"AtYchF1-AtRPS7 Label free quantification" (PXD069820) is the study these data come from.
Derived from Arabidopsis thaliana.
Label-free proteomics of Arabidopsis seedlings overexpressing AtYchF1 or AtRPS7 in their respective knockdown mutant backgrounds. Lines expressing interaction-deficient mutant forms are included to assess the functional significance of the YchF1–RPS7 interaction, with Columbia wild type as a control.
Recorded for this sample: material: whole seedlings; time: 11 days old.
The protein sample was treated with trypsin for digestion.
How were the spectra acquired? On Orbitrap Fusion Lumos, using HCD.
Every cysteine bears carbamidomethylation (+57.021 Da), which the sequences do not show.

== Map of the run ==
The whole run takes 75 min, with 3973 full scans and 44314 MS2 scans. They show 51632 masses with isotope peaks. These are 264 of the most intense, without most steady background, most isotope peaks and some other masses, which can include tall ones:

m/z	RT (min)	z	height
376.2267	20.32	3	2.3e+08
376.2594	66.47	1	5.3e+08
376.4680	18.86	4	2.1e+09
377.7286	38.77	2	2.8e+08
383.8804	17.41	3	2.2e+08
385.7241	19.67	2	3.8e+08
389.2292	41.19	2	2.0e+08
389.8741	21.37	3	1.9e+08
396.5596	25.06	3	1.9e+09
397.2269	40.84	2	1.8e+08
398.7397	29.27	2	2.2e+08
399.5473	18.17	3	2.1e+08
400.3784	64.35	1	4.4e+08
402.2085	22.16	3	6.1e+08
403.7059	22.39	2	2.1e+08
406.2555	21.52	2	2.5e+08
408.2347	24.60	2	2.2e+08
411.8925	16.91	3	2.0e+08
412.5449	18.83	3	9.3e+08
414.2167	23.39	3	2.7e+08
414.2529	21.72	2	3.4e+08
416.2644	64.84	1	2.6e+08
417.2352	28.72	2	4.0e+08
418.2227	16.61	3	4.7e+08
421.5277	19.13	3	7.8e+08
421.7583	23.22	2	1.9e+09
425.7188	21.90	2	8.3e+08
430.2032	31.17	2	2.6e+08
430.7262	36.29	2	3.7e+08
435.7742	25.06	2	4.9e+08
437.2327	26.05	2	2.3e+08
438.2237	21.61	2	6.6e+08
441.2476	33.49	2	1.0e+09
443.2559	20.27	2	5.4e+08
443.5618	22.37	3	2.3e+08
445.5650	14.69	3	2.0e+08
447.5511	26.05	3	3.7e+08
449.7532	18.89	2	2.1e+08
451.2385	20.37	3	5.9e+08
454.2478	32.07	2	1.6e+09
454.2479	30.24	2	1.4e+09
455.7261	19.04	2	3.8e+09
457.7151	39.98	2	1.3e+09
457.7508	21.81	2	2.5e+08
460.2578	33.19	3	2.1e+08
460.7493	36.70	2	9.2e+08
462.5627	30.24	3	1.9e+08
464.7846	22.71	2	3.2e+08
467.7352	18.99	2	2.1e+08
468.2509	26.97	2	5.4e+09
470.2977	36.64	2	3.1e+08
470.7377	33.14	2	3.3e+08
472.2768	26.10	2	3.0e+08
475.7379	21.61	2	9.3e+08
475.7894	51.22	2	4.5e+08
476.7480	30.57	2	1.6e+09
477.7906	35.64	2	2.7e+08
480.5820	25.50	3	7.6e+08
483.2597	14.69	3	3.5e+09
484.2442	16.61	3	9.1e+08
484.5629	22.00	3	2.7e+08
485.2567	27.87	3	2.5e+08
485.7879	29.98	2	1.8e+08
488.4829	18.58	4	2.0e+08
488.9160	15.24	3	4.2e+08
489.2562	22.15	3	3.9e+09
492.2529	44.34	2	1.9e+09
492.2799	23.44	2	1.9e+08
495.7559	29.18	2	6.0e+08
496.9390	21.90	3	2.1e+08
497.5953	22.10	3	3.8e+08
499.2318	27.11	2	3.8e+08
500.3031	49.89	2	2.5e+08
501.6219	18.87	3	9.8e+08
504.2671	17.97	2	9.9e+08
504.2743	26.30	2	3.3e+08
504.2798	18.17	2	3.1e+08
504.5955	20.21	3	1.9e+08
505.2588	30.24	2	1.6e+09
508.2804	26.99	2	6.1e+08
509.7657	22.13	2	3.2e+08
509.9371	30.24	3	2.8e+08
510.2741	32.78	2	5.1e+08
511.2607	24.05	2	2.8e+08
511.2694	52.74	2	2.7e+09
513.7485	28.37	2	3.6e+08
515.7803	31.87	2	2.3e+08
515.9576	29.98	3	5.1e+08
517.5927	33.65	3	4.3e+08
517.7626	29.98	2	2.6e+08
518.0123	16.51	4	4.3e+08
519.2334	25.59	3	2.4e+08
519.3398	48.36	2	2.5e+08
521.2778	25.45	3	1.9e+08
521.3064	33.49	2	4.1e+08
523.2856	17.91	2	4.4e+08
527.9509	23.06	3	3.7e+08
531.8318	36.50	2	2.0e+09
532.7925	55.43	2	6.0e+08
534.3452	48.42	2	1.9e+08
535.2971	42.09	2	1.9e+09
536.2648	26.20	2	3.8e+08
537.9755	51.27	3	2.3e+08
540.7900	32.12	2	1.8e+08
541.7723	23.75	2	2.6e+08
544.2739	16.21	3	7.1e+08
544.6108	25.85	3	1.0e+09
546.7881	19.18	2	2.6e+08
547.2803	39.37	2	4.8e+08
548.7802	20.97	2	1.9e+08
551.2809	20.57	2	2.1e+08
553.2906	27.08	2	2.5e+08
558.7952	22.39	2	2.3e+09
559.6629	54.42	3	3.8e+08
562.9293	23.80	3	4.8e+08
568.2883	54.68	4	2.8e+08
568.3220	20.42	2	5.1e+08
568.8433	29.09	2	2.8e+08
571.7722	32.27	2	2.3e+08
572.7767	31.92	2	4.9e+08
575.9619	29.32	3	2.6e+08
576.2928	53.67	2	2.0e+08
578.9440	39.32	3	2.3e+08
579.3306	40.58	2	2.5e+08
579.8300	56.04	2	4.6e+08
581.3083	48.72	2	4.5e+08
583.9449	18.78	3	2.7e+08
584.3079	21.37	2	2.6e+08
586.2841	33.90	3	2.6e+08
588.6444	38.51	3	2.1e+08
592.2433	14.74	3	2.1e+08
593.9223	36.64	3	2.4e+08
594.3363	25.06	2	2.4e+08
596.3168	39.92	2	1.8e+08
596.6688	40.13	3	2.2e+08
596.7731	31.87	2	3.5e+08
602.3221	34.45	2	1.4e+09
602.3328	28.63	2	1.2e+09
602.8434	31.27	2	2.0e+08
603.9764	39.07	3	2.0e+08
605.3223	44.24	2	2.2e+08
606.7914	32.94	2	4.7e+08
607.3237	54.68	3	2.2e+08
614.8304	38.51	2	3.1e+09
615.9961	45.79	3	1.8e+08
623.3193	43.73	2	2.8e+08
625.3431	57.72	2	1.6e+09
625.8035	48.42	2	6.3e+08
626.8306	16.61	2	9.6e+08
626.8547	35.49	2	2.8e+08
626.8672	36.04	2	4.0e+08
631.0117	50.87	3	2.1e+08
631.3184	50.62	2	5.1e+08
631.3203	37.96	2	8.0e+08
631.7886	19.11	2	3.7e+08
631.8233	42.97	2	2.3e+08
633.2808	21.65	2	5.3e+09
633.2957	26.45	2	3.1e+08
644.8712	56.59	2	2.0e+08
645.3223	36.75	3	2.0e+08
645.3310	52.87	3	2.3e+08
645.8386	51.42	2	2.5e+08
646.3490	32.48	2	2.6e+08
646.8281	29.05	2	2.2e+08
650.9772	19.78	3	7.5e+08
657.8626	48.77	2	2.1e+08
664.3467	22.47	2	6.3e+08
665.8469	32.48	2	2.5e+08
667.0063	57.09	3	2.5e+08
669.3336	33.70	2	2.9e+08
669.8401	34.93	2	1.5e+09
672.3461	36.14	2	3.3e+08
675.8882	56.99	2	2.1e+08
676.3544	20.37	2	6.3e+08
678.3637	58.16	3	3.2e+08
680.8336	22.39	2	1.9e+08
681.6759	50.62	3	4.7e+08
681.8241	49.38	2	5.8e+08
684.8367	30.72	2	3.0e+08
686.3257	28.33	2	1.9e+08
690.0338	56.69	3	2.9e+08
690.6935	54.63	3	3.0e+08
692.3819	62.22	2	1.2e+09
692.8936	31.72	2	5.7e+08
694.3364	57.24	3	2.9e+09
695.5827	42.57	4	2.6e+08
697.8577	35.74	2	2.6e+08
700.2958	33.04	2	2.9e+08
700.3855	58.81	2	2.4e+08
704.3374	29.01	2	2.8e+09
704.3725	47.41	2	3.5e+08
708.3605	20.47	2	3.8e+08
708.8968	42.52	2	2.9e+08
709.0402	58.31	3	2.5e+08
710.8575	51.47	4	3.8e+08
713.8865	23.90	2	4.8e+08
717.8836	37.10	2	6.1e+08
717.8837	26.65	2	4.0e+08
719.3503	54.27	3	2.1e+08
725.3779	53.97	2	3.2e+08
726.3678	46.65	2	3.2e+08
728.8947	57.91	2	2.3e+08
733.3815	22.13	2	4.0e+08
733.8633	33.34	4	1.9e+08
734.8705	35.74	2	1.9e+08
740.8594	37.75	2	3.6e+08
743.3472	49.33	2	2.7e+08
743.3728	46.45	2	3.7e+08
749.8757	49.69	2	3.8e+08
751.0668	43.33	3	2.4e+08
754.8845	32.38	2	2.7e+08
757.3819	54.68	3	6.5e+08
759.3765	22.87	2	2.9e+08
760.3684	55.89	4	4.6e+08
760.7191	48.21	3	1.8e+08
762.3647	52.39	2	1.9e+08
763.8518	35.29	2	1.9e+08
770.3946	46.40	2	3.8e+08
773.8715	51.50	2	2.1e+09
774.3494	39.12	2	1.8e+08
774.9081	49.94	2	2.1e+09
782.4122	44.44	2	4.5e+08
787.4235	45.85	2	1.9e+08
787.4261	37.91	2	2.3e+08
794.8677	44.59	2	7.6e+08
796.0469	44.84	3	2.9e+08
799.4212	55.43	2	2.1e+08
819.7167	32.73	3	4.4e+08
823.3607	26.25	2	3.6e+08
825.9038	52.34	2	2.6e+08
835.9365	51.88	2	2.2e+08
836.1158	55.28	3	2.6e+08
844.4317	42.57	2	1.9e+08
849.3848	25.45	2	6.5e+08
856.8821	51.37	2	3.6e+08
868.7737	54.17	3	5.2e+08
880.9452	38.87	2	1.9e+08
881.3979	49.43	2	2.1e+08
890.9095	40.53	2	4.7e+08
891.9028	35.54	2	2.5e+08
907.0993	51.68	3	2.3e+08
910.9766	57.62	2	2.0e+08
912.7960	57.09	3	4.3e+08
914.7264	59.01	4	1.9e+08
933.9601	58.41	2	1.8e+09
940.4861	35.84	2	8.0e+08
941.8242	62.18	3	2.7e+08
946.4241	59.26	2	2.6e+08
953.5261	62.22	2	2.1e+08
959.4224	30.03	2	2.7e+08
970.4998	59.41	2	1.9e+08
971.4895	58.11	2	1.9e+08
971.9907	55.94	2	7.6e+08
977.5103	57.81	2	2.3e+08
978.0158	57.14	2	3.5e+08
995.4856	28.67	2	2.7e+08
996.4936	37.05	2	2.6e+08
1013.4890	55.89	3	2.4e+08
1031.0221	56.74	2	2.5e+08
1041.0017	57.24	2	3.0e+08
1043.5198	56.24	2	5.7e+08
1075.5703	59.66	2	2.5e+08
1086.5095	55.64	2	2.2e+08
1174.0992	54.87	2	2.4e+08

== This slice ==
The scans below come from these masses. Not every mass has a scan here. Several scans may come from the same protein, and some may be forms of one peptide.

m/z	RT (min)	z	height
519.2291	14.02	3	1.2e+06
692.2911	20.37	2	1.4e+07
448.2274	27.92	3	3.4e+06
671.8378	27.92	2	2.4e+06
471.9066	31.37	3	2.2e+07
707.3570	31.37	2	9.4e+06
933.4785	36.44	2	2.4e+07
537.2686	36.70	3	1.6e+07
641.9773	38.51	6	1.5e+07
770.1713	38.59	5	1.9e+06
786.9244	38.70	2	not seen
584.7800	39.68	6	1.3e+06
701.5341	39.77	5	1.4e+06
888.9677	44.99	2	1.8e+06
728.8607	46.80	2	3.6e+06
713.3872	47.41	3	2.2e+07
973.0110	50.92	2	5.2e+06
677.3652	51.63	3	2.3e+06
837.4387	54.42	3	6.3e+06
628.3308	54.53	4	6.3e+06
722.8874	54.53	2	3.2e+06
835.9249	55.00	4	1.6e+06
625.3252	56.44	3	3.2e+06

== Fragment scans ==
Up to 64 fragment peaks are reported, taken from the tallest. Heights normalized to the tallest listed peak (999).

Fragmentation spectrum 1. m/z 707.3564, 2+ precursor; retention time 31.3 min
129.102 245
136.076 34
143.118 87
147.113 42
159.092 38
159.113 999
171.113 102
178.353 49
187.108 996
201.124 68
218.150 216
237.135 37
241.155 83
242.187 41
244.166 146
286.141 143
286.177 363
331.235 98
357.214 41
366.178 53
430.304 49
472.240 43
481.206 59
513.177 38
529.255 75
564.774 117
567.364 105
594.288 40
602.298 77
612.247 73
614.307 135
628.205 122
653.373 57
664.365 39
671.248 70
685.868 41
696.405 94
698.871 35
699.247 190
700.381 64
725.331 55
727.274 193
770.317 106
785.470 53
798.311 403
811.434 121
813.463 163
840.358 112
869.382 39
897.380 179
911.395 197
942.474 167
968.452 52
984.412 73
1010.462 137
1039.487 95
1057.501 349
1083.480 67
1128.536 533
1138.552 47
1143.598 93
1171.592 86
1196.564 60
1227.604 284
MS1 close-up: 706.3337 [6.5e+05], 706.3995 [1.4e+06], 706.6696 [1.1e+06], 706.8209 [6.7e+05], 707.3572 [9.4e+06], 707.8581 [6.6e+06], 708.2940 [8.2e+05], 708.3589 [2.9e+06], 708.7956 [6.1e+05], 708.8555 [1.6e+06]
Interpreted peaks:
mz,ion
218.15,y2 +KA
331.24,y3 +L
430.30,y4 +V
567.36,y5 +H
696.41,y6 +E
811.43,y7 +D
942.47,y8 +M
1057.50,y9 +D
529.26,y9(2+)
1128.54,y10 +A
564.77,y10(2+)
1227.60,y11 +V
614.31,y11(2+)
187.11,b2 +SV
286.18,b3 +V
357.21,b4 +A
472.24,b5 +D
984.41,b9
1083.48,b10 +V
1196.56,b11 +L
201.12,y2-17
1039.49,y9-18
159.11,a2
143.12,internal-VA-28
171.11,internal-VA
237.14,internal-HV
242.19,internal-LK
286.14,internal-VAD
366.18,internal-EHV
481.21,internal-DEHV
513.18,internal-MDEH
Peptide candidates: {"SVVADMDEHVLKA": 0.99}

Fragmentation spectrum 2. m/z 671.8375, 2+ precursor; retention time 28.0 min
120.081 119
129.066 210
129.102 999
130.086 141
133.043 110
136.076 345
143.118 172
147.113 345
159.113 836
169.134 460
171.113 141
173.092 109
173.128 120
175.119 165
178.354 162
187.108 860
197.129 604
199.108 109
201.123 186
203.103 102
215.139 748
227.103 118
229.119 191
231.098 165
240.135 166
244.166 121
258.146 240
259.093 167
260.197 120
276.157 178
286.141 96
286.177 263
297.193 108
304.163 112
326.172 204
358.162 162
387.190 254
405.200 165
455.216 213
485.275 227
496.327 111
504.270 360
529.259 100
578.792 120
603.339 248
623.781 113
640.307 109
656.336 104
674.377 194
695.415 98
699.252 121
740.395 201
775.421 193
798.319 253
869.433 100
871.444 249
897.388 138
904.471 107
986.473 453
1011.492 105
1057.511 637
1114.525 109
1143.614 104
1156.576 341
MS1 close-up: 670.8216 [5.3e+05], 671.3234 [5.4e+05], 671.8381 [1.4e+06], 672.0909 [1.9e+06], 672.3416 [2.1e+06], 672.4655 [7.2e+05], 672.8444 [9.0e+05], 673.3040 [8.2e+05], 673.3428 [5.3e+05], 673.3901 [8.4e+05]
Relative to scan 1, this peptide measures about 71.04 Da lighter. Recurring here: scan 1's b2 and b3. Moved by the same mass: that scan's y2 to 147.11 (y1 here), y3 to 260.20 (y2 here), y5 to 496.33 (y4 here), y7 to 740.40 (y6 here), y8 to 871.44 (y7 here).
Interpreted peaks:
mz,ion
147.11,y1 +K
260.20,y2 +L
496.33,y4 +HV
740.40,y6 +DE
871.44,y7 +M
986.47,y8 +D
1057.51,y9 +A
529.26,y9(2+)
1156.58,y10 +V
578.79,y10(2+)
187.11,b2 +SV
286.18,b3 +V
129.10,y1-18
130.09,y1-17
159.11,a2
286.14,internal-VAD
Peptide candidates: {"SVVADMDEHVLK": 0.99}

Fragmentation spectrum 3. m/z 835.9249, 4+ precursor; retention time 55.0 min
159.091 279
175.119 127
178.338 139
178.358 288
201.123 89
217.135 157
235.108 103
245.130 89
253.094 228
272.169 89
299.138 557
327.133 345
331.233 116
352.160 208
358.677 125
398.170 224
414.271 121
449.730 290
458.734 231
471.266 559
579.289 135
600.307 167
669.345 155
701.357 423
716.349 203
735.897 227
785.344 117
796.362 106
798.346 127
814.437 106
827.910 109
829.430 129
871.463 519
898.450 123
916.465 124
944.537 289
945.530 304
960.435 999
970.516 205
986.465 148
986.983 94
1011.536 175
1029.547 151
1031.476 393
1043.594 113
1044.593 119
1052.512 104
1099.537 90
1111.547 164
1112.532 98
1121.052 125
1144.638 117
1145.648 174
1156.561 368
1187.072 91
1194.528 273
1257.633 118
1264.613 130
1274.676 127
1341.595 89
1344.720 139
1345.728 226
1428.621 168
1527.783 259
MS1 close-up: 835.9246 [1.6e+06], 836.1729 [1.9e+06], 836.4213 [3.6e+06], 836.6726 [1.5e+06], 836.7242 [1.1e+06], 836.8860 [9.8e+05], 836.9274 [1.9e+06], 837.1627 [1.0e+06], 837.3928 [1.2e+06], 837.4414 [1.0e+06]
Interpreted peaks:
mz,ion
175.12,y1 +R
471.27,y4 +PQA
600.31,y5 +E
701.36,y6 +T
814.44,y7 +L
871.46,y8 +G
1527.78,y14
1156.56,y21(2+)
253.09,b2 +DH
352.16,b3 +V
579.29,b5 +LN
716.35,b6 +H
358.68,b6(2+)
829.43,b7 +L
916.47,b8 +S
458.73,b8(2+)
1029.55,b9 +I
898.45,b8-18
449.73,b8-18(2+)
1011.54,b9-18
1111.55,b20-18(2+)
Peptide candidates: {"DHVLNHLSIPAACFTHPEISMVGLTEPQAR": 0.90}
Likely interfering peptide: MLSFYAPGWCGEVR/2 at m/z 836.89, with b2 245.13, y8 960.44, y9 1031.48, y10 1194.53, y11 1341.60

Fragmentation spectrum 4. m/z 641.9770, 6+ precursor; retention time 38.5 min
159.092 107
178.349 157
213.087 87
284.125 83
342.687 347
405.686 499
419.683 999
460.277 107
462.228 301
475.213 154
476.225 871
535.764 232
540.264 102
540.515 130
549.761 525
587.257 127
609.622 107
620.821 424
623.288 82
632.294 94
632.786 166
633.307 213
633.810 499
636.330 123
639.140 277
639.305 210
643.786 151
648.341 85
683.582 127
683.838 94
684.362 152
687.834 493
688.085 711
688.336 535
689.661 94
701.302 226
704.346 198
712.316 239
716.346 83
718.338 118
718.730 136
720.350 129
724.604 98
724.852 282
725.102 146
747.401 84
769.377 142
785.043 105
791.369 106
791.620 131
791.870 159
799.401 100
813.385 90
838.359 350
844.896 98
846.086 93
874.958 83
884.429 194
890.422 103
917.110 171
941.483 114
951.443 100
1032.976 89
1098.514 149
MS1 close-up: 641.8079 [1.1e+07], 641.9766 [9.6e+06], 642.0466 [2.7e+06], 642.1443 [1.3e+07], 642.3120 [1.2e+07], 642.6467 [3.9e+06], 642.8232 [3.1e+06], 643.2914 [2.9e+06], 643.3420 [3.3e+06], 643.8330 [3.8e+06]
Interpreted peaks:
mz,ion
460.28,y4
684.36,y6 +SH
342.69,y6(2+)
799.40,y7 +D
643.79,y11(2+)
712.32,y12(2+) +H
475.21,y12(3+)
890.42,y16(2+)
846.09,y23(3+)
884.43,y24(3+) +D
587.26,b4
701.30,b5 +N
838.36,b6 +H
419.68,b6(2+)
951.44,b7 +L
476.23,b7(2+)
1098.51,b8 +F
549.76,b8(2+)
844.90,b14(2+)
284.13,internal-PDA
159.09,imm(W)
Peptide candidates: {"WRDENHLFPDAIGHHIQGVTVHDGEWDSHEAIK via the M+1 peak": 0.90}

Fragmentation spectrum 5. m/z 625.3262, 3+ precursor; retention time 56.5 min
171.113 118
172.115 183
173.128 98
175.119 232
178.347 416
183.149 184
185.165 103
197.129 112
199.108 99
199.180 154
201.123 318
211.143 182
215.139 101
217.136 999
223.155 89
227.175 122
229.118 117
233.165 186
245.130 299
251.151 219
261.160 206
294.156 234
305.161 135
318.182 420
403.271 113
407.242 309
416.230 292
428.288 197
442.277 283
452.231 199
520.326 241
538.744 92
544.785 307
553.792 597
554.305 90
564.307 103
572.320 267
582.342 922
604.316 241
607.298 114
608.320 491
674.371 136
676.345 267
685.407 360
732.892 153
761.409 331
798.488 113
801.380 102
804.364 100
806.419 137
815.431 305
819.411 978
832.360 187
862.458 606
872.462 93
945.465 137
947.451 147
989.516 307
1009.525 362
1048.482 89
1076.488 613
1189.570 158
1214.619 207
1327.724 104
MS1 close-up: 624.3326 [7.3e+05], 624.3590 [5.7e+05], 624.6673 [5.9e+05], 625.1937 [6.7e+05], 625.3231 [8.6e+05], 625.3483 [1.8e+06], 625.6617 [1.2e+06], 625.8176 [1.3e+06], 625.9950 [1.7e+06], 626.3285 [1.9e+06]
Interpreted peaks:
mz,ion
416.23,y3 +HIF
572.32,y5 +GV
685.41,y6 +L
798.49,y7 +I
815.43,y14(2+)
245.13,b2 +MI
564.31,b4 +YR
947.45,b8
1076.49,b9 +E
538.74,b9(2+)
1189.57,b10 +I
261.16,y2-18
806.42,y14-18(2+)
217.14,a2
294.16,internal-GVH
407.24,internal-LGVH
Peptide candidates: {"MIYRPDNGEILGVHIF": 0.90}

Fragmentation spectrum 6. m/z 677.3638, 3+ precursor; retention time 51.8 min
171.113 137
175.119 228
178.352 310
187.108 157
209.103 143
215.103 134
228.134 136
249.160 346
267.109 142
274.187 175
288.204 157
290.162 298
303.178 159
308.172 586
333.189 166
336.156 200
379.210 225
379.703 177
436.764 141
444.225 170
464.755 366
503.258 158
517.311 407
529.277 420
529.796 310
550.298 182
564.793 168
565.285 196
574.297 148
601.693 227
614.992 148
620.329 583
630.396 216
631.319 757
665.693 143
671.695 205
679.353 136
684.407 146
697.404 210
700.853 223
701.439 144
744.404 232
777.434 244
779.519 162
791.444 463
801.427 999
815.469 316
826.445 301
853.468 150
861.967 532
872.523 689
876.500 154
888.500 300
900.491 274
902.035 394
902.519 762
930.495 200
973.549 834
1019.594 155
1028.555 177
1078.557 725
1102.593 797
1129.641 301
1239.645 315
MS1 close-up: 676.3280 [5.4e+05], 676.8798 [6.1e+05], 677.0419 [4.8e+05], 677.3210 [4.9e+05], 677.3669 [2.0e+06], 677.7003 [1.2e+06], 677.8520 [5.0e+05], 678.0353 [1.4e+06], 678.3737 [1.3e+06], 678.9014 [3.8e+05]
Interpreted peaks:
mz,ion
175.12,y1 +R
333.19,y3 +GT
517.31,y5 +AL
630.40,y6 +I
701.44,y7 +A
815.47,y8 +N
902.52,y9 +S
973.55,y10 +A
1102.59,y11 +E
1239.65,y12 +H
620.33,y12(2+)
826.45,y16(2+)
861.97,y17(2+) +A
930.50,y18(2+) +H
171.11,b2 +GL
308.17,b3 +H
379.21,b4 +A
791.44,b8
464.76,b9(2+) +H
529.28,b10(2+) +E
564.79,b11(2+) +A
700.85,b14(2+) +SNA
684.41,y7-17
290.16,b3-18
671.70,parent-17(3+)
209.10,internal-HA
267.11,internal-HE
Peptide candidates: {"GLHAADLIHEASNAIALGTR": 0.99}

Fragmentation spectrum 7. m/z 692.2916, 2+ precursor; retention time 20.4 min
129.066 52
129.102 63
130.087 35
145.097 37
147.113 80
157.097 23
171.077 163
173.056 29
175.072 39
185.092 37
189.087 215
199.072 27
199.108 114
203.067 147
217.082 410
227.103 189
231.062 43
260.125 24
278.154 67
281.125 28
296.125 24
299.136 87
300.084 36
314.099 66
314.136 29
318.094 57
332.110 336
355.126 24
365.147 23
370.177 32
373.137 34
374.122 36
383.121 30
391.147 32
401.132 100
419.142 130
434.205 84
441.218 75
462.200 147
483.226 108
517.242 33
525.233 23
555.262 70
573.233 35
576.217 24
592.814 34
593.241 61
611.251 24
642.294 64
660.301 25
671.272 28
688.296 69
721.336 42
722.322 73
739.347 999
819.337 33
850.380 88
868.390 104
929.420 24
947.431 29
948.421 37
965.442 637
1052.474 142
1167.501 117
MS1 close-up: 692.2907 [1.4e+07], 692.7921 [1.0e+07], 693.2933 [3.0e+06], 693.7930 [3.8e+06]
Interpreted peaks:
mz,ion
147.11,y1 +K
278.15,y2 +M
441.22,y3 +Y
555.26,y4 +N
642.29,y5 +S
739.35,y6 +P
370.18,y6(2+)
868.39,y7 +E
965.44,y8 +P
483.23,y8(2+)
1052.47,y9 +S
1167.50,y10 +D
217.08,b2 +TD
332.11,b3 +D
419.14,b4 +S
129.10,y1-18
130.09,y1-17
721.34,y6-18
722.32,y6-17
850.38,y7-18
947.43,y8-18
948.42,y8-17
199.07,b2-18
314.10,b3-18
401.13,b4-18
189.09,a2
391.15,a4
157.10,internal-SP-28
175.07,internal-DS-28
185.09,internal-SP
199.11,internal-PE-28
203.07,internal-DS
227.10,internal-PE
231.06,internal-DD
281.13,internal-PSN-18
296.13,internal-SPE-18
299.14,internal-PSN
300.08,internal-DDS-18
314.14,internal-SPE
318.09,internal-DDS
365.15,internal-SNY
462.20,internal-PSNY
525.23,internal-PEPSN
593.24,internal-PSNYM
688.30,internal-PEPSNY
Peptide candidates: {"TDDSPEPSNYMK": 0.99}

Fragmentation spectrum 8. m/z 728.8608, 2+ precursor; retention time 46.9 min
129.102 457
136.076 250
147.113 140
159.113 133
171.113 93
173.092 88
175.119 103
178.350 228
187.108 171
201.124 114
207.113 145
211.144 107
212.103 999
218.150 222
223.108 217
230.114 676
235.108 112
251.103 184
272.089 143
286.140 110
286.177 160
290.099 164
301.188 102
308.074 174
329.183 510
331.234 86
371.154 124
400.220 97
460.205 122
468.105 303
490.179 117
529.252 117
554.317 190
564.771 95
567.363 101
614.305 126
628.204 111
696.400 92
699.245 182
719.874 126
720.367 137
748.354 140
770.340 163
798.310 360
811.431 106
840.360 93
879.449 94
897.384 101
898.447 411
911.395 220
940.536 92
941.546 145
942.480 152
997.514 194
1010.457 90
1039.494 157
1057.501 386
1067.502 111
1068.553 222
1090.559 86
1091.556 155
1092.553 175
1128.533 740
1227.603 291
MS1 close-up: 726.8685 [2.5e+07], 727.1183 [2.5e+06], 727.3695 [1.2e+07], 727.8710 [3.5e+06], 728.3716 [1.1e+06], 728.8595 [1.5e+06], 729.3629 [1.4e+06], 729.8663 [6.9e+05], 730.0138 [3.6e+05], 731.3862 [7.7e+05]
Compared with scan 1, the neutral mass is about 43.01 Da heavier. Shared peaks include scan 1's y7, y8, y9, y9(2+), y10, y10(2+), y11 and y11(2+). Shifted by that mass: scan 1's b2 to 230.11, b3 to 329.18, b4 to 400.22.
Interpreted peaks:
mz,ion
218.15,y2 +KA
331.23,y3 +L
567.36,y5 +HV
696.40,y6 +E
811.43,y7 +D
942.48,y8 +M
1057.50,y9 +D
529.25,y9(2+)
1128.53,y10 +A
564.77,y10(2+)
1227.60,y11 +V
614.31,y11(2+)
230.11,b2 +[+43.0058]-SV
329.18,b3 +V
400.22,b4 +A
201.12,y2-17
1039.49,y9-18
212.10,b2-18
301.19,a3
171.11,internal-VA
286.14,internal-VAD
Peptide candidates: {"[+43.0058]-SVVADMDEHVLKA": 0.85, "another sequence or form": 0.15}

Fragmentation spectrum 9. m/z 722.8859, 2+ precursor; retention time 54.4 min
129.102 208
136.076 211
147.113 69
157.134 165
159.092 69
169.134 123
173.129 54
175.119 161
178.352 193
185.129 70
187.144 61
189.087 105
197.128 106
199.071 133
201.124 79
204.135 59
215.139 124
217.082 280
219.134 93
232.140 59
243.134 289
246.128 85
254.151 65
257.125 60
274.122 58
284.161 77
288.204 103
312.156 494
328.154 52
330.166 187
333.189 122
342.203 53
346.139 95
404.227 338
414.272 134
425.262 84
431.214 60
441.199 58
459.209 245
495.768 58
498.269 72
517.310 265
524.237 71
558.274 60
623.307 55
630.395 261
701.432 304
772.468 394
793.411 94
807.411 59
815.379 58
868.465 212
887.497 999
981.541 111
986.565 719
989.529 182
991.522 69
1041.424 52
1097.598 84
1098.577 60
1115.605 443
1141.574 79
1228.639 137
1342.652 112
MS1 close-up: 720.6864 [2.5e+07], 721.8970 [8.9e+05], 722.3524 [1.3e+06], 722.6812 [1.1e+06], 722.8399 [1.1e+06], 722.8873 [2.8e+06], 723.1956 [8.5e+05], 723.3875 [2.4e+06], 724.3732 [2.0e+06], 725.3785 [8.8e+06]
Interpreted peaks:
mz,ion
175.12,y1 +R
232.14,y2 +G
333.19,y3 +T
404.23,y4 +A
517.31,y5 +I
630.40,y6 +L
701.43,y7 +A
772.47,y8 +A
887.50,y9 +D
986.57,y10 +V
1115.61,y11 +E
217.08,b2 +DT
330.17,b3 +L
459.21,b4 +E
558.27,b5 +V
815.38,b8 +DAA
1097.60,y11-18
1098.58,y11-17
199.07,b2-18
312.16,b3-18
441.20,b4-18
189.09,a2
431.21,a4
157.13,internal-AL-28
185.13,internal-AL
187.14,internal-TL-28
197.13,internal-TL-18
215.14,internal-TL
243.13,internal-LE
342.20,internal-LEV
Peptide candidates: {"DTLEVDAALIATGR": 0.99}

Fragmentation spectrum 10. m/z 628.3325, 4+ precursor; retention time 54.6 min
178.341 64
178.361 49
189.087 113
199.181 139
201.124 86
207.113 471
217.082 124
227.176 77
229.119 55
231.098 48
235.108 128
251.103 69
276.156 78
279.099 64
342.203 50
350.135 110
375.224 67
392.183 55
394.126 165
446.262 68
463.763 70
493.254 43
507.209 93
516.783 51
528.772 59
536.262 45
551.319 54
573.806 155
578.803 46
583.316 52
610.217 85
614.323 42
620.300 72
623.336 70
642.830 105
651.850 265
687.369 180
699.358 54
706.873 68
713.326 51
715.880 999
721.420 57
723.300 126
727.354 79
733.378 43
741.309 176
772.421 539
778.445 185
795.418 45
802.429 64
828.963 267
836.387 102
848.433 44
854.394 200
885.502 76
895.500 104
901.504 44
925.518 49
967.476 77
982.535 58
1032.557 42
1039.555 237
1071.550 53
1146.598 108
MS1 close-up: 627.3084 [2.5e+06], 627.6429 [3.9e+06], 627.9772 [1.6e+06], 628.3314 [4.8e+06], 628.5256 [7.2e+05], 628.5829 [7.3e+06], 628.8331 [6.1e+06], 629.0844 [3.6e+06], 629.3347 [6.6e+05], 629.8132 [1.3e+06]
Interpreted peaks:
mz,ion
276.16,y2 +EK
375.22,y3 +V
446.26,y4 +A
583.32,y5 +H
895.50,y9
1032.56,y10 +H
516.78,y10(2+)
1146.60,y12 +GG
573.81,y12(2+)
623.34,y13(2+) +V
651.85,y14(2+) +G
687.37,y15(2+) +A
715.88,y16(2+) +G
772.42,y17(2+) +I
828.96,y18(2+) +I
885.50,y19(2+) +I
235.11,b2 +SF
350.14,b3 +D
741.31,b6 +YDL
854.39,b7 +I
967.48,b8 +I
706.87,y16-18(2+)
610.22,b5-18
723.30,b6-18
836.39,b7-18
207.11,a2
199.18,internal-LI-28
201.12,internal-DL-28
227.18,internal-LI
229.12,internal-DL
251.10,internal-DY-28
279.10,internal-DY
342.20,internal-DLI
392.18,internal-YDL
394.13,internal-DYD
507.21,internal-DYDL
Peptide candidates: {"SFDYDLIIIGAGVGGHGAALHAVEK": 0.99}
Likely interfering peptide: SEGGFGGLGSLFK/2 at m/z 628.32, with b2 217.08, y5 551.32, y7 721.42, y8 778.45, y9 925.52, y10 982.54, y11 1039.56

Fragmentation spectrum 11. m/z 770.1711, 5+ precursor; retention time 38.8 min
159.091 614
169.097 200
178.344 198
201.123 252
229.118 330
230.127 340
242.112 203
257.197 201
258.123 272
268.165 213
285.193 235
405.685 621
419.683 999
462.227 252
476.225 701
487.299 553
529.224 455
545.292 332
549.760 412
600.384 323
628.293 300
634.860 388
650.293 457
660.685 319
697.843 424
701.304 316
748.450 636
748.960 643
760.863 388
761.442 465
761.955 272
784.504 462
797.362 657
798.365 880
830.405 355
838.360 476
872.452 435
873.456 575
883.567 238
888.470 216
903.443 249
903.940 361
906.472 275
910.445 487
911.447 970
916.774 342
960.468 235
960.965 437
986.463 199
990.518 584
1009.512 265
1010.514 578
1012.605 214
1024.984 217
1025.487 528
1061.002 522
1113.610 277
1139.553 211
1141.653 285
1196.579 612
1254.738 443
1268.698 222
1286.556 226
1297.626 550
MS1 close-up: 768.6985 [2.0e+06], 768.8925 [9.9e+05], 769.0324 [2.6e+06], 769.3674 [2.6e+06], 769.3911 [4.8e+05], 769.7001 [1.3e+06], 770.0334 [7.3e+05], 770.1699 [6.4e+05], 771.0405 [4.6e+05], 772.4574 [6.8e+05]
Interpreted peaks:
mz,ion
1286.56,y11
916.77,y25(3+)
701.30,b5
838.36,b6 +H
419.68,b6(2+)
476.23,b7(2+) +L
549.76,b8(2+) +F
911.45,b24(3+)
960.97,b16-18(2+)
1024.98,b17-18(2+)
1025.49,b17-17(2+)
159.09,imm(W)
Peptide candidates: {"WRDENHLFPDAIGHHIQGVTVHDGEWDSHEAIK via the M+1 peak": 0.60, "another sequence or form": 0.40}

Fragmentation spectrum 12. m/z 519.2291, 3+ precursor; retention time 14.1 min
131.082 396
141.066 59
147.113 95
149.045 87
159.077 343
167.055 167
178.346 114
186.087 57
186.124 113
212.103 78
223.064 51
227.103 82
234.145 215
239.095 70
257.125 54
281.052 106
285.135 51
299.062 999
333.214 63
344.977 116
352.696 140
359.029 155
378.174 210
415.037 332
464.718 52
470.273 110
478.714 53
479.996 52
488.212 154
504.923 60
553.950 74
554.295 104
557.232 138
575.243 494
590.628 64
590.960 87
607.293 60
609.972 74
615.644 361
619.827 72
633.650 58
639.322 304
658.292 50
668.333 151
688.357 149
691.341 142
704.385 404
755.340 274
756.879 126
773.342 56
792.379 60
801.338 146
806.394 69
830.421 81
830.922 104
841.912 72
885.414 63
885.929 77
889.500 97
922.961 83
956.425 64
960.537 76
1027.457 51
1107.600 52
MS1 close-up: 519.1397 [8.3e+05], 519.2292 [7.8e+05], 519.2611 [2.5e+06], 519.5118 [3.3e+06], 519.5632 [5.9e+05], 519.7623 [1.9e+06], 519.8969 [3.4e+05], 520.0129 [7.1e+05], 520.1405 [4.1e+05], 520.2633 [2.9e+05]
Interpreted peaks:
mz,ion
147.11,y1 +K
658.29,y5
755.34,y6 +P
378.17,y6(2+)
488.21,b4
575.24,b5 +S
801.34,b7 +PE
691.34,y6-64
557.23,b5-18
773.34,a7
Peptide candidates: {"RTDDSPEPSNYM[+15.9949]K": 0.90}
Likely interfering peptide: ASAGQFHHMFAGKPHHVSK/4 at m/z 519.26, with b2 159.08, y2 234.15, y3 333.21, y4 470.27, y6 704.39, y8 889.50, y9 960.54, y10 1107.60

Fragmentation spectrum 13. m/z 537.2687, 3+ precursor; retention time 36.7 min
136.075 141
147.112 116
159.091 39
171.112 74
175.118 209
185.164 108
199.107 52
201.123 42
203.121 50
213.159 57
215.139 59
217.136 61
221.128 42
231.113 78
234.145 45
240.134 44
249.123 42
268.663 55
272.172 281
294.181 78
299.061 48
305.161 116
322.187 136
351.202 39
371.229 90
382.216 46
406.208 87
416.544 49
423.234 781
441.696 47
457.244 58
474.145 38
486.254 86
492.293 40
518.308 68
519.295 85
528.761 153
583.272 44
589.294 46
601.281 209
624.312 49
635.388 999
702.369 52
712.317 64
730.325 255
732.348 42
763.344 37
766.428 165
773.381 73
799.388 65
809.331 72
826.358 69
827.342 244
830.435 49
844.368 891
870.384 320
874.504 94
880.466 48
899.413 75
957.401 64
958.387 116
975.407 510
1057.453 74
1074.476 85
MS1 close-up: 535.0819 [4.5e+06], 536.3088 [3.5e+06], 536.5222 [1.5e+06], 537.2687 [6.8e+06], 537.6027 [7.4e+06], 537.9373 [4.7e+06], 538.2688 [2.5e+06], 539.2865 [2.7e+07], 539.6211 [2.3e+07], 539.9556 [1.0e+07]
Interpreted peaks:
mz,ion
175.12,y1 +R
322.19,y2 +F
423.23,y3 +T
268.66,y4(2+) +I
635.39,y5 +V
766.43,y6 +M
880.47,y7 +N
371.23,b3 +KEI
486.25,b4 +D
601.28,b5 +D
730.33,b6 +E
844.37,b7 +N
975.41,b8 +M
1074.48,b9 +V
305.16,y2-17
406.21,y3-17
518.31,y4-18
519.30,y4-17
732.35,y12-18(2+)
240.13,b2-18
583.27,b5-18
712.32,b6-18
826.36,b7-18
827.34,b7-17
957.40,b8-18
958.39,b8-17
1057.45,b9-17
185.16,internal-VI-28
213.16,internal-VI
215.14,internal-IT
221.13,internal-TF-28
231.11,internal-TF-18
249.12,internal-TF
474.15,internal-DDEN
Peptide candidates: {"KEIDDENMVITFR": 0.99}

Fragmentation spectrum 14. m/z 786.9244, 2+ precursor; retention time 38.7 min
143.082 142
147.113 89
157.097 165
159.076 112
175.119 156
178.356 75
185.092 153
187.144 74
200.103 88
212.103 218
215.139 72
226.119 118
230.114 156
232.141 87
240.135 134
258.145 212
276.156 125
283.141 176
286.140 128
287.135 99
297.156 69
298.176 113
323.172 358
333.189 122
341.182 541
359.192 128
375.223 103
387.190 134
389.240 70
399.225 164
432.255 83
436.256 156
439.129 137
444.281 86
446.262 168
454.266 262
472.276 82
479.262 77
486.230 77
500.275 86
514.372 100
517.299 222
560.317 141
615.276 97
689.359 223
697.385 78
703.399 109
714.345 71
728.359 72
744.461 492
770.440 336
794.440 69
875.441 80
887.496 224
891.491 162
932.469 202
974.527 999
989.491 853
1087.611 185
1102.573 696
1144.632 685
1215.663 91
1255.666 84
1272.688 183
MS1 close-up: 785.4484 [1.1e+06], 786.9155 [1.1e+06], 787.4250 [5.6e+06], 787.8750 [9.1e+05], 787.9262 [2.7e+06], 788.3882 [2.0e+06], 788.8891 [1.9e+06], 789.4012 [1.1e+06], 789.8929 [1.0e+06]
Interpreted peaks:
mz,ion
175.12,y1 +R
232.14,y2 +G
333.19,y3 +T
432.26,y4 +V
560.32,y5 +Q
689.36,y6 +E
887.50,y8 +VV
974.53,y9 +S
1087.61,y10 +I
1144.63,y11 +G
1272.69,y12 +Q
143.08,b2 +AA
230.11,b3 +S
486.23,b6 +AQG
1255.67,y12-17
212.10,b3-18
283.14,b4-18
240.14,internal-GIS-18
258.15,internal-GIS
287.14,internal-SAQ
Peptide candidates: {"AASAQGISVVEQVTGR": 0.99}

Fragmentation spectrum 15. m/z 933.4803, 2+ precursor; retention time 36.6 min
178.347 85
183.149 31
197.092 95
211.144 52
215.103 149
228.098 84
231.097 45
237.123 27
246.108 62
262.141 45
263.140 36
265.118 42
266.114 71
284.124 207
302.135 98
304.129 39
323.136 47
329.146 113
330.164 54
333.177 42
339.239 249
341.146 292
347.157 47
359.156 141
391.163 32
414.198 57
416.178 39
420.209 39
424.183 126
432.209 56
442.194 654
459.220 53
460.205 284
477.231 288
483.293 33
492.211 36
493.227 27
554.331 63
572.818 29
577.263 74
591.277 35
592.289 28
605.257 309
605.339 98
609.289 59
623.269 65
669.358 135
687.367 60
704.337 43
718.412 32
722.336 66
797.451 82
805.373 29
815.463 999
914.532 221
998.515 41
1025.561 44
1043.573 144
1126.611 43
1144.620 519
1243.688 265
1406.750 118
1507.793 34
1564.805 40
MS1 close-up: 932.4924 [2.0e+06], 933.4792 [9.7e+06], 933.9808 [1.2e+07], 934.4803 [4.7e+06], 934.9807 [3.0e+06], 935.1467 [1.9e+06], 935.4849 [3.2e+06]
Interpreted peaks:
mz,ion
262.14,y2 +DK
333.18,y3 +A
420.21,y4 +S
477.23,y5 +G
718.41,y7 +LK
815.46,y8 +P
914.53,y9 +V
1043.57,y10 +E
1144.62,y11 +T
572.82,y11(2+)
1243.69,y12 +V
1406.75,y13 +Y
1507.79,y14 +T
215.10,b2 +[+42.0106]-AT
302.14,b3 +S
359.16,b4 +G
460.21,b5 +T
623.27,b6 +Y
722.34,b7 +V
459.22,y5-18
797.45,y8-18
1025.56,y10-18
1126.61,y11-18
197.09,b2-18
284.12,b3-18
341.15,b4-18
442.19,b5-18
605.26,b6-18
805.37,b8-18
432.21,a5
183.15,internal-PL-28
211.14,internal-PL
228.10,internal-TSG-18
231.10,internal-TE
237.12,internal-TY-28
246.11,internal-TSG
263.14,internal-YV
265.12,internal-TY
330.16,internal-VTE
339.24,internal-PLK
347.16,internal-TSGT
483.29,internal-PLKGS
493.23,internal-YVTE
554.33,internal-PLKGSA
Peptide candidates: {"[+42.0106]-ATSGTYVTEVPLKGSADK": 0.99}

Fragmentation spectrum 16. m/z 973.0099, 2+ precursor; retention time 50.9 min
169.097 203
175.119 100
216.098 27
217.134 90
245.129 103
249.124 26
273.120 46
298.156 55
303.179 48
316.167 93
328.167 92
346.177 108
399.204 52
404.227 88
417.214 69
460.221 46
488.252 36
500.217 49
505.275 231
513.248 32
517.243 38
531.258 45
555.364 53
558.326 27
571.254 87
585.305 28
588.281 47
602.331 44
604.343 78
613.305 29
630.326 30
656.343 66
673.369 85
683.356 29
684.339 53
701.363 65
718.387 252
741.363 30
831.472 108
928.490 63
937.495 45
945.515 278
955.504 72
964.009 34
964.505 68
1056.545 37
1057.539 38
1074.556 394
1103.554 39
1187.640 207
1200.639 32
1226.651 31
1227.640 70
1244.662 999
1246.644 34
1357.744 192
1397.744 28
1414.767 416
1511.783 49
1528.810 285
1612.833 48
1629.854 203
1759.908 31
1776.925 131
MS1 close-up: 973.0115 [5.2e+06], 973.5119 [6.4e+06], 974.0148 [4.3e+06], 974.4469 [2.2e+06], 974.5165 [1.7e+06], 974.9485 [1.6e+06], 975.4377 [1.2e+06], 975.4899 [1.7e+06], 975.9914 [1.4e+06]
Interpreted peaks:
mz,ion
175.12,y1 +R
303.18,y2 +Q
404.23,y3 +T
505.28,y4 +T
604.34,y5 +V
718.39,y6 +N
831.47,y7 +I
945.52,y8 +N
1074.56,y9 +E
1187.64,y10 +L
1244.66,y11 +G
1357.74,y12 +L
1414.77,y13 +G
1528.81,y14 +N
1629.85,y15 +T
1776.93,y16 +F
937.50,y17(2+) +P
169.10,b2 +AP
316.17,b3 +F
417.21,b4 +T
531.26,b5 +N
588.28,b6 +G
701.36,b7 +L
1227.64,b12
488.25,y4-17
928.49,y8-17
1056.55,y9-18
1057.54,y9-17
1226.65,y11-18
1397.74,y13-17
1511.78,y14-17
1612.83,y15-17
1759.91,y16-17
298.16,b3-18
399.20,b4-18
513.25,b5-18
571.25,b6-17
683.36,b7-18
684.34,b7-17
741.36,b8-17
673.37,a7
964.01,parent-18(2+)
964.51,parent-17(2+)
216.10,internal-TN
217.13,internal-PF-28
245.13,internal-PF
249.12,internal-FT
273.12,internal-TNG
328.17,internal-PFT-18
346.18,internal-PFT
460.22,internal-PFTN
517.24,internal-PFTNG
630.33,internal-PFTNGL
Peptide candidates: {"APFTNGLGLENINVTTQR": 0.99}

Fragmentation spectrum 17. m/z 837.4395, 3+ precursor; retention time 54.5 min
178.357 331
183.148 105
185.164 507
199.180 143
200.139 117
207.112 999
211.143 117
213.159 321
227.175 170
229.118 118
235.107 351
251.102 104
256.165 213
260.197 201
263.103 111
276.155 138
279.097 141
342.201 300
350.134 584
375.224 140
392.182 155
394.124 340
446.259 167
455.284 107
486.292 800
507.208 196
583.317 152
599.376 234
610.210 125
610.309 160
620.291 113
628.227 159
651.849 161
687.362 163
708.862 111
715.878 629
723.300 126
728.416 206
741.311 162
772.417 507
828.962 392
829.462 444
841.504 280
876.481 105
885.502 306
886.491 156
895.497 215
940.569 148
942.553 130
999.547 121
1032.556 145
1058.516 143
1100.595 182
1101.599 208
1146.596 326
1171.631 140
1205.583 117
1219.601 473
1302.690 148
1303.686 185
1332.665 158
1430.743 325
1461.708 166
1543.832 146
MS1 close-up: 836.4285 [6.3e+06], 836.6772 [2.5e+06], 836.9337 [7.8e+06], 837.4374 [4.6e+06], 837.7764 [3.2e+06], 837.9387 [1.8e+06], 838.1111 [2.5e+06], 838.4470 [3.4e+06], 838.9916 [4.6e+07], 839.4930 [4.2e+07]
The same neutral mass as scan 10, at another charge and at about the same time. The peaks in common include scan 10's y10, y12, y14(2+), y15(2+), y16(2+), y17(2+), y18(2+) and y19(2+).
Interpreted peaks:
mz,ion
276.16,y2 +EK
375.22,y3 +V
446.26,y4 +A
583.32,y5 +H
895.50,y9
1032.56,y10 +H
1146.60,y12 +GG
1302.69,y14 +GV
651.85,y14(2+)
687.36,y15(2+) +A
1430.74,y16 +G
715.88,y16(2+)
1543.83,y17 +I
772.42,y17(2+)
828.96,y18(2+) +I
885.50,y19(2+) +I
999.55,y21(2+) +DL
235.11,b2 +SF
350.13,b3 +D
628.23,b5 +YD
741.31,b6 +L
610.21,b5-18
723.30,b6-18
207.11,a2
199.18,internal-LI-28
227.18,internal-LI
229.12,internal-DL
251.10,internal-DY-28
256.17,internal-AAL
263.10,internal-FD
279.10,internal-DY
392.18,internal-YDL
394.12,internal-DYD
455.28,internal-DLII
507.21,internal-DYDL
829.46,y18(2+) 13C
1303.69,y14 13C
Peptide candidates: {"SFDYDLIIIGAGVGGHGAALHAVEK": 0.99}
Likely interfering peptide: IVECACVIELPELK/2 at m/z 836.94, with b2 213.16, y2 260.20, b3 342.20, y4 486.29, y5 599.38, y6 728.42, y7 841.50, y8 940.57, y9 1100.60, y10 1171.63

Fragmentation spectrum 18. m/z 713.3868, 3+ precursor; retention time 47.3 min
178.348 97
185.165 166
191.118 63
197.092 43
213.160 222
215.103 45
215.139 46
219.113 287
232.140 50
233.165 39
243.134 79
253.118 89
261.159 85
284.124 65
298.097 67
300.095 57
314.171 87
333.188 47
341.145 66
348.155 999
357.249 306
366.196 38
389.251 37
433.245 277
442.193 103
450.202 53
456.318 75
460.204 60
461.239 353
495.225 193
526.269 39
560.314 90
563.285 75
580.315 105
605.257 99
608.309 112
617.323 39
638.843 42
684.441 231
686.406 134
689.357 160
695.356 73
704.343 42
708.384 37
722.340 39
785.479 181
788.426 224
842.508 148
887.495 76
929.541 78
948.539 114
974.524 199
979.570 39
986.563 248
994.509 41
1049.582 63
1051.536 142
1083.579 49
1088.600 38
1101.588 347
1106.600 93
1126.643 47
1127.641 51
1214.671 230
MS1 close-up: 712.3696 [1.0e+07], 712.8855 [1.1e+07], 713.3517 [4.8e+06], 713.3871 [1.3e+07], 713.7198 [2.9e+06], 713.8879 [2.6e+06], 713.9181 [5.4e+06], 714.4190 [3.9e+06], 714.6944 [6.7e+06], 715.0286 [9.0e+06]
Compared with scan 14, the neutral mass is about 565.30 Da heavier. Shared peaks include that scan's y2, y3, y5, y6, y8 and y9. Shifted by that mass: that scan's b2 to 708.38 (b7 here), b6 to 1051.54 (b11 here).
Interpreted peaks:
mz,ion
232.14,y2 +GR
333.19,y3 +T
560.31,y5 +QV
689.36,y6 +E
788.43,y7 +V
887.50,y8 +V
974.52,y9 +S
708.38,b7
994.51,b10 +SAQ
1051.54,b11 +G
526.27,b11(2+)
617.32,b13-18(2+)
Peptide candidates: {"LMLAHAASAQGISVVEQVTGR": 0.99}
Likely interfering peptide: VLLDGSGTPVVTLR/2 at m/z 713.92, with b2 213.16, y3 389.25, y6 684.44, y8 842.51, y9 929.54, y10 986.56, y11 1101.59, y12 1214.67

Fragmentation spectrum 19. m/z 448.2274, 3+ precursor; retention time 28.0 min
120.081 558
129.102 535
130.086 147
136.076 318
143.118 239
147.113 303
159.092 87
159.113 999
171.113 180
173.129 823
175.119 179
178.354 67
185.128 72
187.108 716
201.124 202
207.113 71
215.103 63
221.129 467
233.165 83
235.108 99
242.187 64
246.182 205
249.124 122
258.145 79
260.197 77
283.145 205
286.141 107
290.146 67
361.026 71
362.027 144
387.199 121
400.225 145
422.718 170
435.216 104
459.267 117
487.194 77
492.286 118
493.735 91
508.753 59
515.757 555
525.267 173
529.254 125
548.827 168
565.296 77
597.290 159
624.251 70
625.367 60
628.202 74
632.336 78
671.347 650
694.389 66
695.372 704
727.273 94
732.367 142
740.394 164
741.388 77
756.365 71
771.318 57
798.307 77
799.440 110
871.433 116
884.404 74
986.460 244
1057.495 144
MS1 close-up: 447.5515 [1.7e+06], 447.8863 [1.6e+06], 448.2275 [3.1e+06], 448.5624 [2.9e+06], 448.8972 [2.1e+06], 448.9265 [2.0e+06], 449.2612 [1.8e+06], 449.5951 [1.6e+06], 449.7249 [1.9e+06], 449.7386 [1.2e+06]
The same neutral mass as scan 2, at another charge and at about the same time. The peaks in common include that scan's b2, y1, y2, y6, y7, y8, y9 and y9(2+).
Interpreted peaks:
mz,ion
147.11,y1 +K
260.20,y2 +L
625.37,y5 +EHV
740.39,y6 +D
871.43,y7 +M
986.46,y8 +D
493.74,y8(2+)
1057.50,y9 +A
529.25,y9(2+)
187.11,b2 +SV
129.10,y1-18
130.09,y1-17
242.19,y2-18
159.11,a2
286.14,internal-VAD
Peptide candidates: {"SVVADMDEHVLK": 0.99}

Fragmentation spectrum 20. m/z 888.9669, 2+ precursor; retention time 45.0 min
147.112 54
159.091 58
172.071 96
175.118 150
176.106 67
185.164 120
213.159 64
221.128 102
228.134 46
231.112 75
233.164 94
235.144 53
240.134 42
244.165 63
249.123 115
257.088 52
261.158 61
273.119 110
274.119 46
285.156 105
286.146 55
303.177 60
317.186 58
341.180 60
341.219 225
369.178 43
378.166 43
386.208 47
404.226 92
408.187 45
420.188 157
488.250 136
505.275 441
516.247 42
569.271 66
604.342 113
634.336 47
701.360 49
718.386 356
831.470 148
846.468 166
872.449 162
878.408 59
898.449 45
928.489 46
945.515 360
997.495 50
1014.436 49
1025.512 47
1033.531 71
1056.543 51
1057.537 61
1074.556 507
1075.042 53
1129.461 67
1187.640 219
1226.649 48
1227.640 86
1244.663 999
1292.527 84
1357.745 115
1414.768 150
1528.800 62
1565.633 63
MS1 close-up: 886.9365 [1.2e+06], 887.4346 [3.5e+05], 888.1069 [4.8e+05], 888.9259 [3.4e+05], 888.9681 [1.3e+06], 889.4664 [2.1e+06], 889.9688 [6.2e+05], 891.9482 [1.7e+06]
Compared with scan 16, this peptide measures about 168.09 Da lighter. Shared peaks include scan 16's y7, y8, y9, y10, y11, y12, y13 and y14. Moved by the same mass: that scan's b4 to 249.12 (b2 here), b6 to 420.19 (b4 here).
Interpreted peaks:
mz,ion
175.12,y1 +R
303.18,y2 +Q
404.23,y3 +T
505.28,y4 +T
604.34,y5 +V
718.39,y6 +N
831.47,y7 +I
945.52,y8 +N
1074.56,y9 +E
1187.64,y10 +L
1244.66,y11 +G
1357.75,y12 +L
1414.77,y13 +G
1528.80,y14 +N
249.12,b2 +FT
420.19,b4 +NG
488.25,y4-17
701.36,y6-17
928.49,y8-17
1056.54,y9-18
1057.54,y9-17
1226.65,y11-18
1227.64,y11-17
231.11,b2-18
516.25,b5-17
221.13,a2
172.07,internal-NG
228.13,internal-NI
273.12,internal-TNG
285.16,internal-NGL
341.22,internal-GLGL
Peptide candidates: {"FTNGLGLENINVTTQR": 0.99}

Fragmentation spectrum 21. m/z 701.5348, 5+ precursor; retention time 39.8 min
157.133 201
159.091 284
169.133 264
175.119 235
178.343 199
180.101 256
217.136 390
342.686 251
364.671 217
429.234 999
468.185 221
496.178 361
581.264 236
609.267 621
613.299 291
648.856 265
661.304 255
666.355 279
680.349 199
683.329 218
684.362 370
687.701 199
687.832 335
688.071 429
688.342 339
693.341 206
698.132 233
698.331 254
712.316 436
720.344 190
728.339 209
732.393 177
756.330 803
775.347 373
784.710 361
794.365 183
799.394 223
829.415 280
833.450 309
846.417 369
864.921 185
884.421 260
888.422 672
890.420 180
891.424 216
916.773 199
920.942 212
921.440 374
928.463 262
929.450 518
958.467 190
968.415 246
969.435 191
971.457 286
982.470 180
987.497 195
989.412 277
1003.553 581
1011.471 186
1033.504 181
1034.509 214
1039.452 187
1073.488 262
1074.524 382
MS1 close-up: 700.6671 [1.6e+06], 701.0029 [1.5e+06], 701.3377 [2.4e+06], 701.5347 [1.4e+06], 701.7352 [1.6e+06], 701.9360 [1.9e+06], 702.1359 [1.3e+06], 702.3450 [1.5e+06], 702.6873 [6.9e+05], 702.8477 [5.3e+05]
Interpreted peaks:
mz,ion
684.36,y6
342.69,y6(2+)
799.39,y7 +D
712.32,y12(2+)
890.42,y16(2+)
784.71,y21(3+)
884.42,y24(3+) +DAI
916.77,y25(3+) +P
496.18,b4
609.27,b5 +L
756.33,b6 +F
968.42,b8 +PD
1039.45,b9 +A
891.42,b16(2+)
666.36,y6-18
982.47,b18-18(2+)
468.19,a4
581.26,a5
728.34,a6
698.13,parent-17(5+)
159.09,imm(W)
698.33,parent-17(5+) 13C
Peptide candidates: {"DENHLFPDAIGHHIQGVTVHDGEWDSHEAIK": 0.90}

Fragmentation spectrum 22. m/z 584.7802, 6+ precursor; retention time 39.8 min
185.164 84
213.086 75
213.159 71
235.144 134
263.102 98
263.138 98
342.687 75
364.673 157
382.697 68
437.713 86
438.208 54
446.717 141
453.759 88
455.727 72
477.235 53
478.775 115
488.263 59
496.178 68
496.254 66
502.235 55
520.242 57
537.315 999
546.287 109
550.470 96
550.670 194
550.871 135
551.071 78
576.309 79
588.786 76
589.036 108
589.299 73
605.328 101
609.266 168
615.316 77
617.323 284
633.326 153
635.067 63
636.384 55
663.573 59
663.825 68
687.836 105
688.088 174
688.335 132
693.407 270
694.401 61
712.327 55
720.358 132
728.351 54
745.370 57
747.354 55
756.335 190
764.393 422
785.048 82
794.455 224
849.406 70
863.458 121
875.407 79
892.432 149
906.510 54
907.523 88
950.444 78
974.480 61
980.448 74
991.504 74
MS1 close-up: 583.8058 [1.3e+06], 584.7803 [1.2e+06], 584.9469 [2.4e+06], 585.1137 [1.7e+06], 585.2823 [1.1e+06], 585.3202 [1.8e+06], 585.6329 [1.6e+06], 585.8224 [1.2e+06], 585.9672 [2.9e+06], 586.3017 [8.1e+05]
Same neutral mass as scan 21, in a different charge state and at about the same time. The peaks in common include scan 21's b4, b5, b6, y6(2+) and y12(2+).
Interpreted peaks:
mz,ion
342.69,y6(2+)
712.33,y12(2+)
496.18,b4
609.27,b5 +L
756.34,b6 +F
991.50,b18(2+)
Peptide candidates: {"DENHLFPDAIGHHIQGVTVHDGEWDSHEAIK": 0.60, "another sequence or form": 0.40}
Likely interfering peptide: FDLTGVPPAPR/2 at m/z 585.32, with b2 263.10, b4 477.24, y5 537.32, b6 633.33, y6 636.38, y7 693.41, y8 794.46

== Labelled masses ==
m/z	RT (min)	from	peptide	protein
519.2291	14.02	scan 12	RTDDSPEPSNYM[+15.9949]K	MLP329
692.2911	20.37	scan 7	TDDSPEPSNYMK	MLP329
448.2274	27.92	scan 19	SVVADMDEHVLK	MLP329
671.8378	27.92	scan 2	SVVADMDEHVLK	MLP329
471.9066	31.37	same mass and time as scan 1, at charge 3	SVVADMDEHVLKA	MLP329
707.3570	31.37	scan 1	SVVADMDEHVLKA	MLP329
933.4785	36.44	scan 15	[+42.0106]-ATSGTYVTEVPLKGSADK	MLP329
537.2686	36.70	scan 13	KEIDDENMVITFR	MLP329
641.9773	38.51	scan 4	WRDENHLFPDAIGHHIQGVTVHDGEWDSHEAIK via the M+1 peak	MLP329
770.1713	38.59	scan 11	WRDENHLFPDAIGHHIQGVTVHDGEWDSHEAIK via the M+1 peak (uncertain)	MLP329, if the peptide is right
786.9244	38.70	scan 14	AASAQGISVVEQVTGR	LPD2
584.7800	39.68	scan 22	DENHLFPDAIGHHIQGVTVHDGEWDSHEAIK (uncertain)	MLP329, if the peptide is right
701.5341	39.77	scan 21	DENHLFPDAIGHHIQGVTVHDGEWDSHEAIK	MLP329
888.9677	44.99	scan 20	FTNGLGLENINVTTQR	LPD2
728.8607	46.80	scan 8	[+43.0058]-SVVADMDEHVLKA	MLP329
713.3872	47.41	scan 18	LMLAHAASAQGISVVEQVTGR	LPD2
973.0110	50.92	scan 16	APFTNGLGLENINVTTQR	LPD2
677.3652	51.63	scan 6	GLHAADLIHEASNAIALGTR	LPD2 (or a close relative)
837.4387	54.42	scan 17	SFDYDLIIIGAGVGGHGAALHAVEK	LPD2 (or a close relative)
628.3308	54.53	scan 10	SFDYDLIIIGAGVGGHGAALHAVEK	LPD2 (or a close relative)
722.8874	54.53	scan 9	DTLEVDAALIATGR	LPD2 (or a close relative)
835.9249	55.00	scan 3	DHVLNHLSIPAACFTHPEISMVGLTEPQAR	LPD2
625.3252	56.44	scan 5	MIYRPDNGEILGVHIF	LPD2 (or a close relative)

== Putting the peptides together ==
- Scans 1, 2, 4, 7, 8, 12, 13, 15, 19 and 21: 8 peptides of MLP-like protein 329 (MLP329, Q9ZVF2). These scans cover residues 2-19, 24-56, 73-85, 123-135 and 139-151 of its 151 residues. Scans 11 and 22 may belong here too.
- Scans 3, 5, 6, 9, 10, 14, 16, 17, 18 and 20: 9 peptides of Dihydrolipoyl dehydrogenase 2, chloroplastic (LPD2, F4JLP5). These scans cover residues 82-106, 342-373, 405-455 and 490-525 of its 567 residues. 4 of the peptides could also come from a close relative.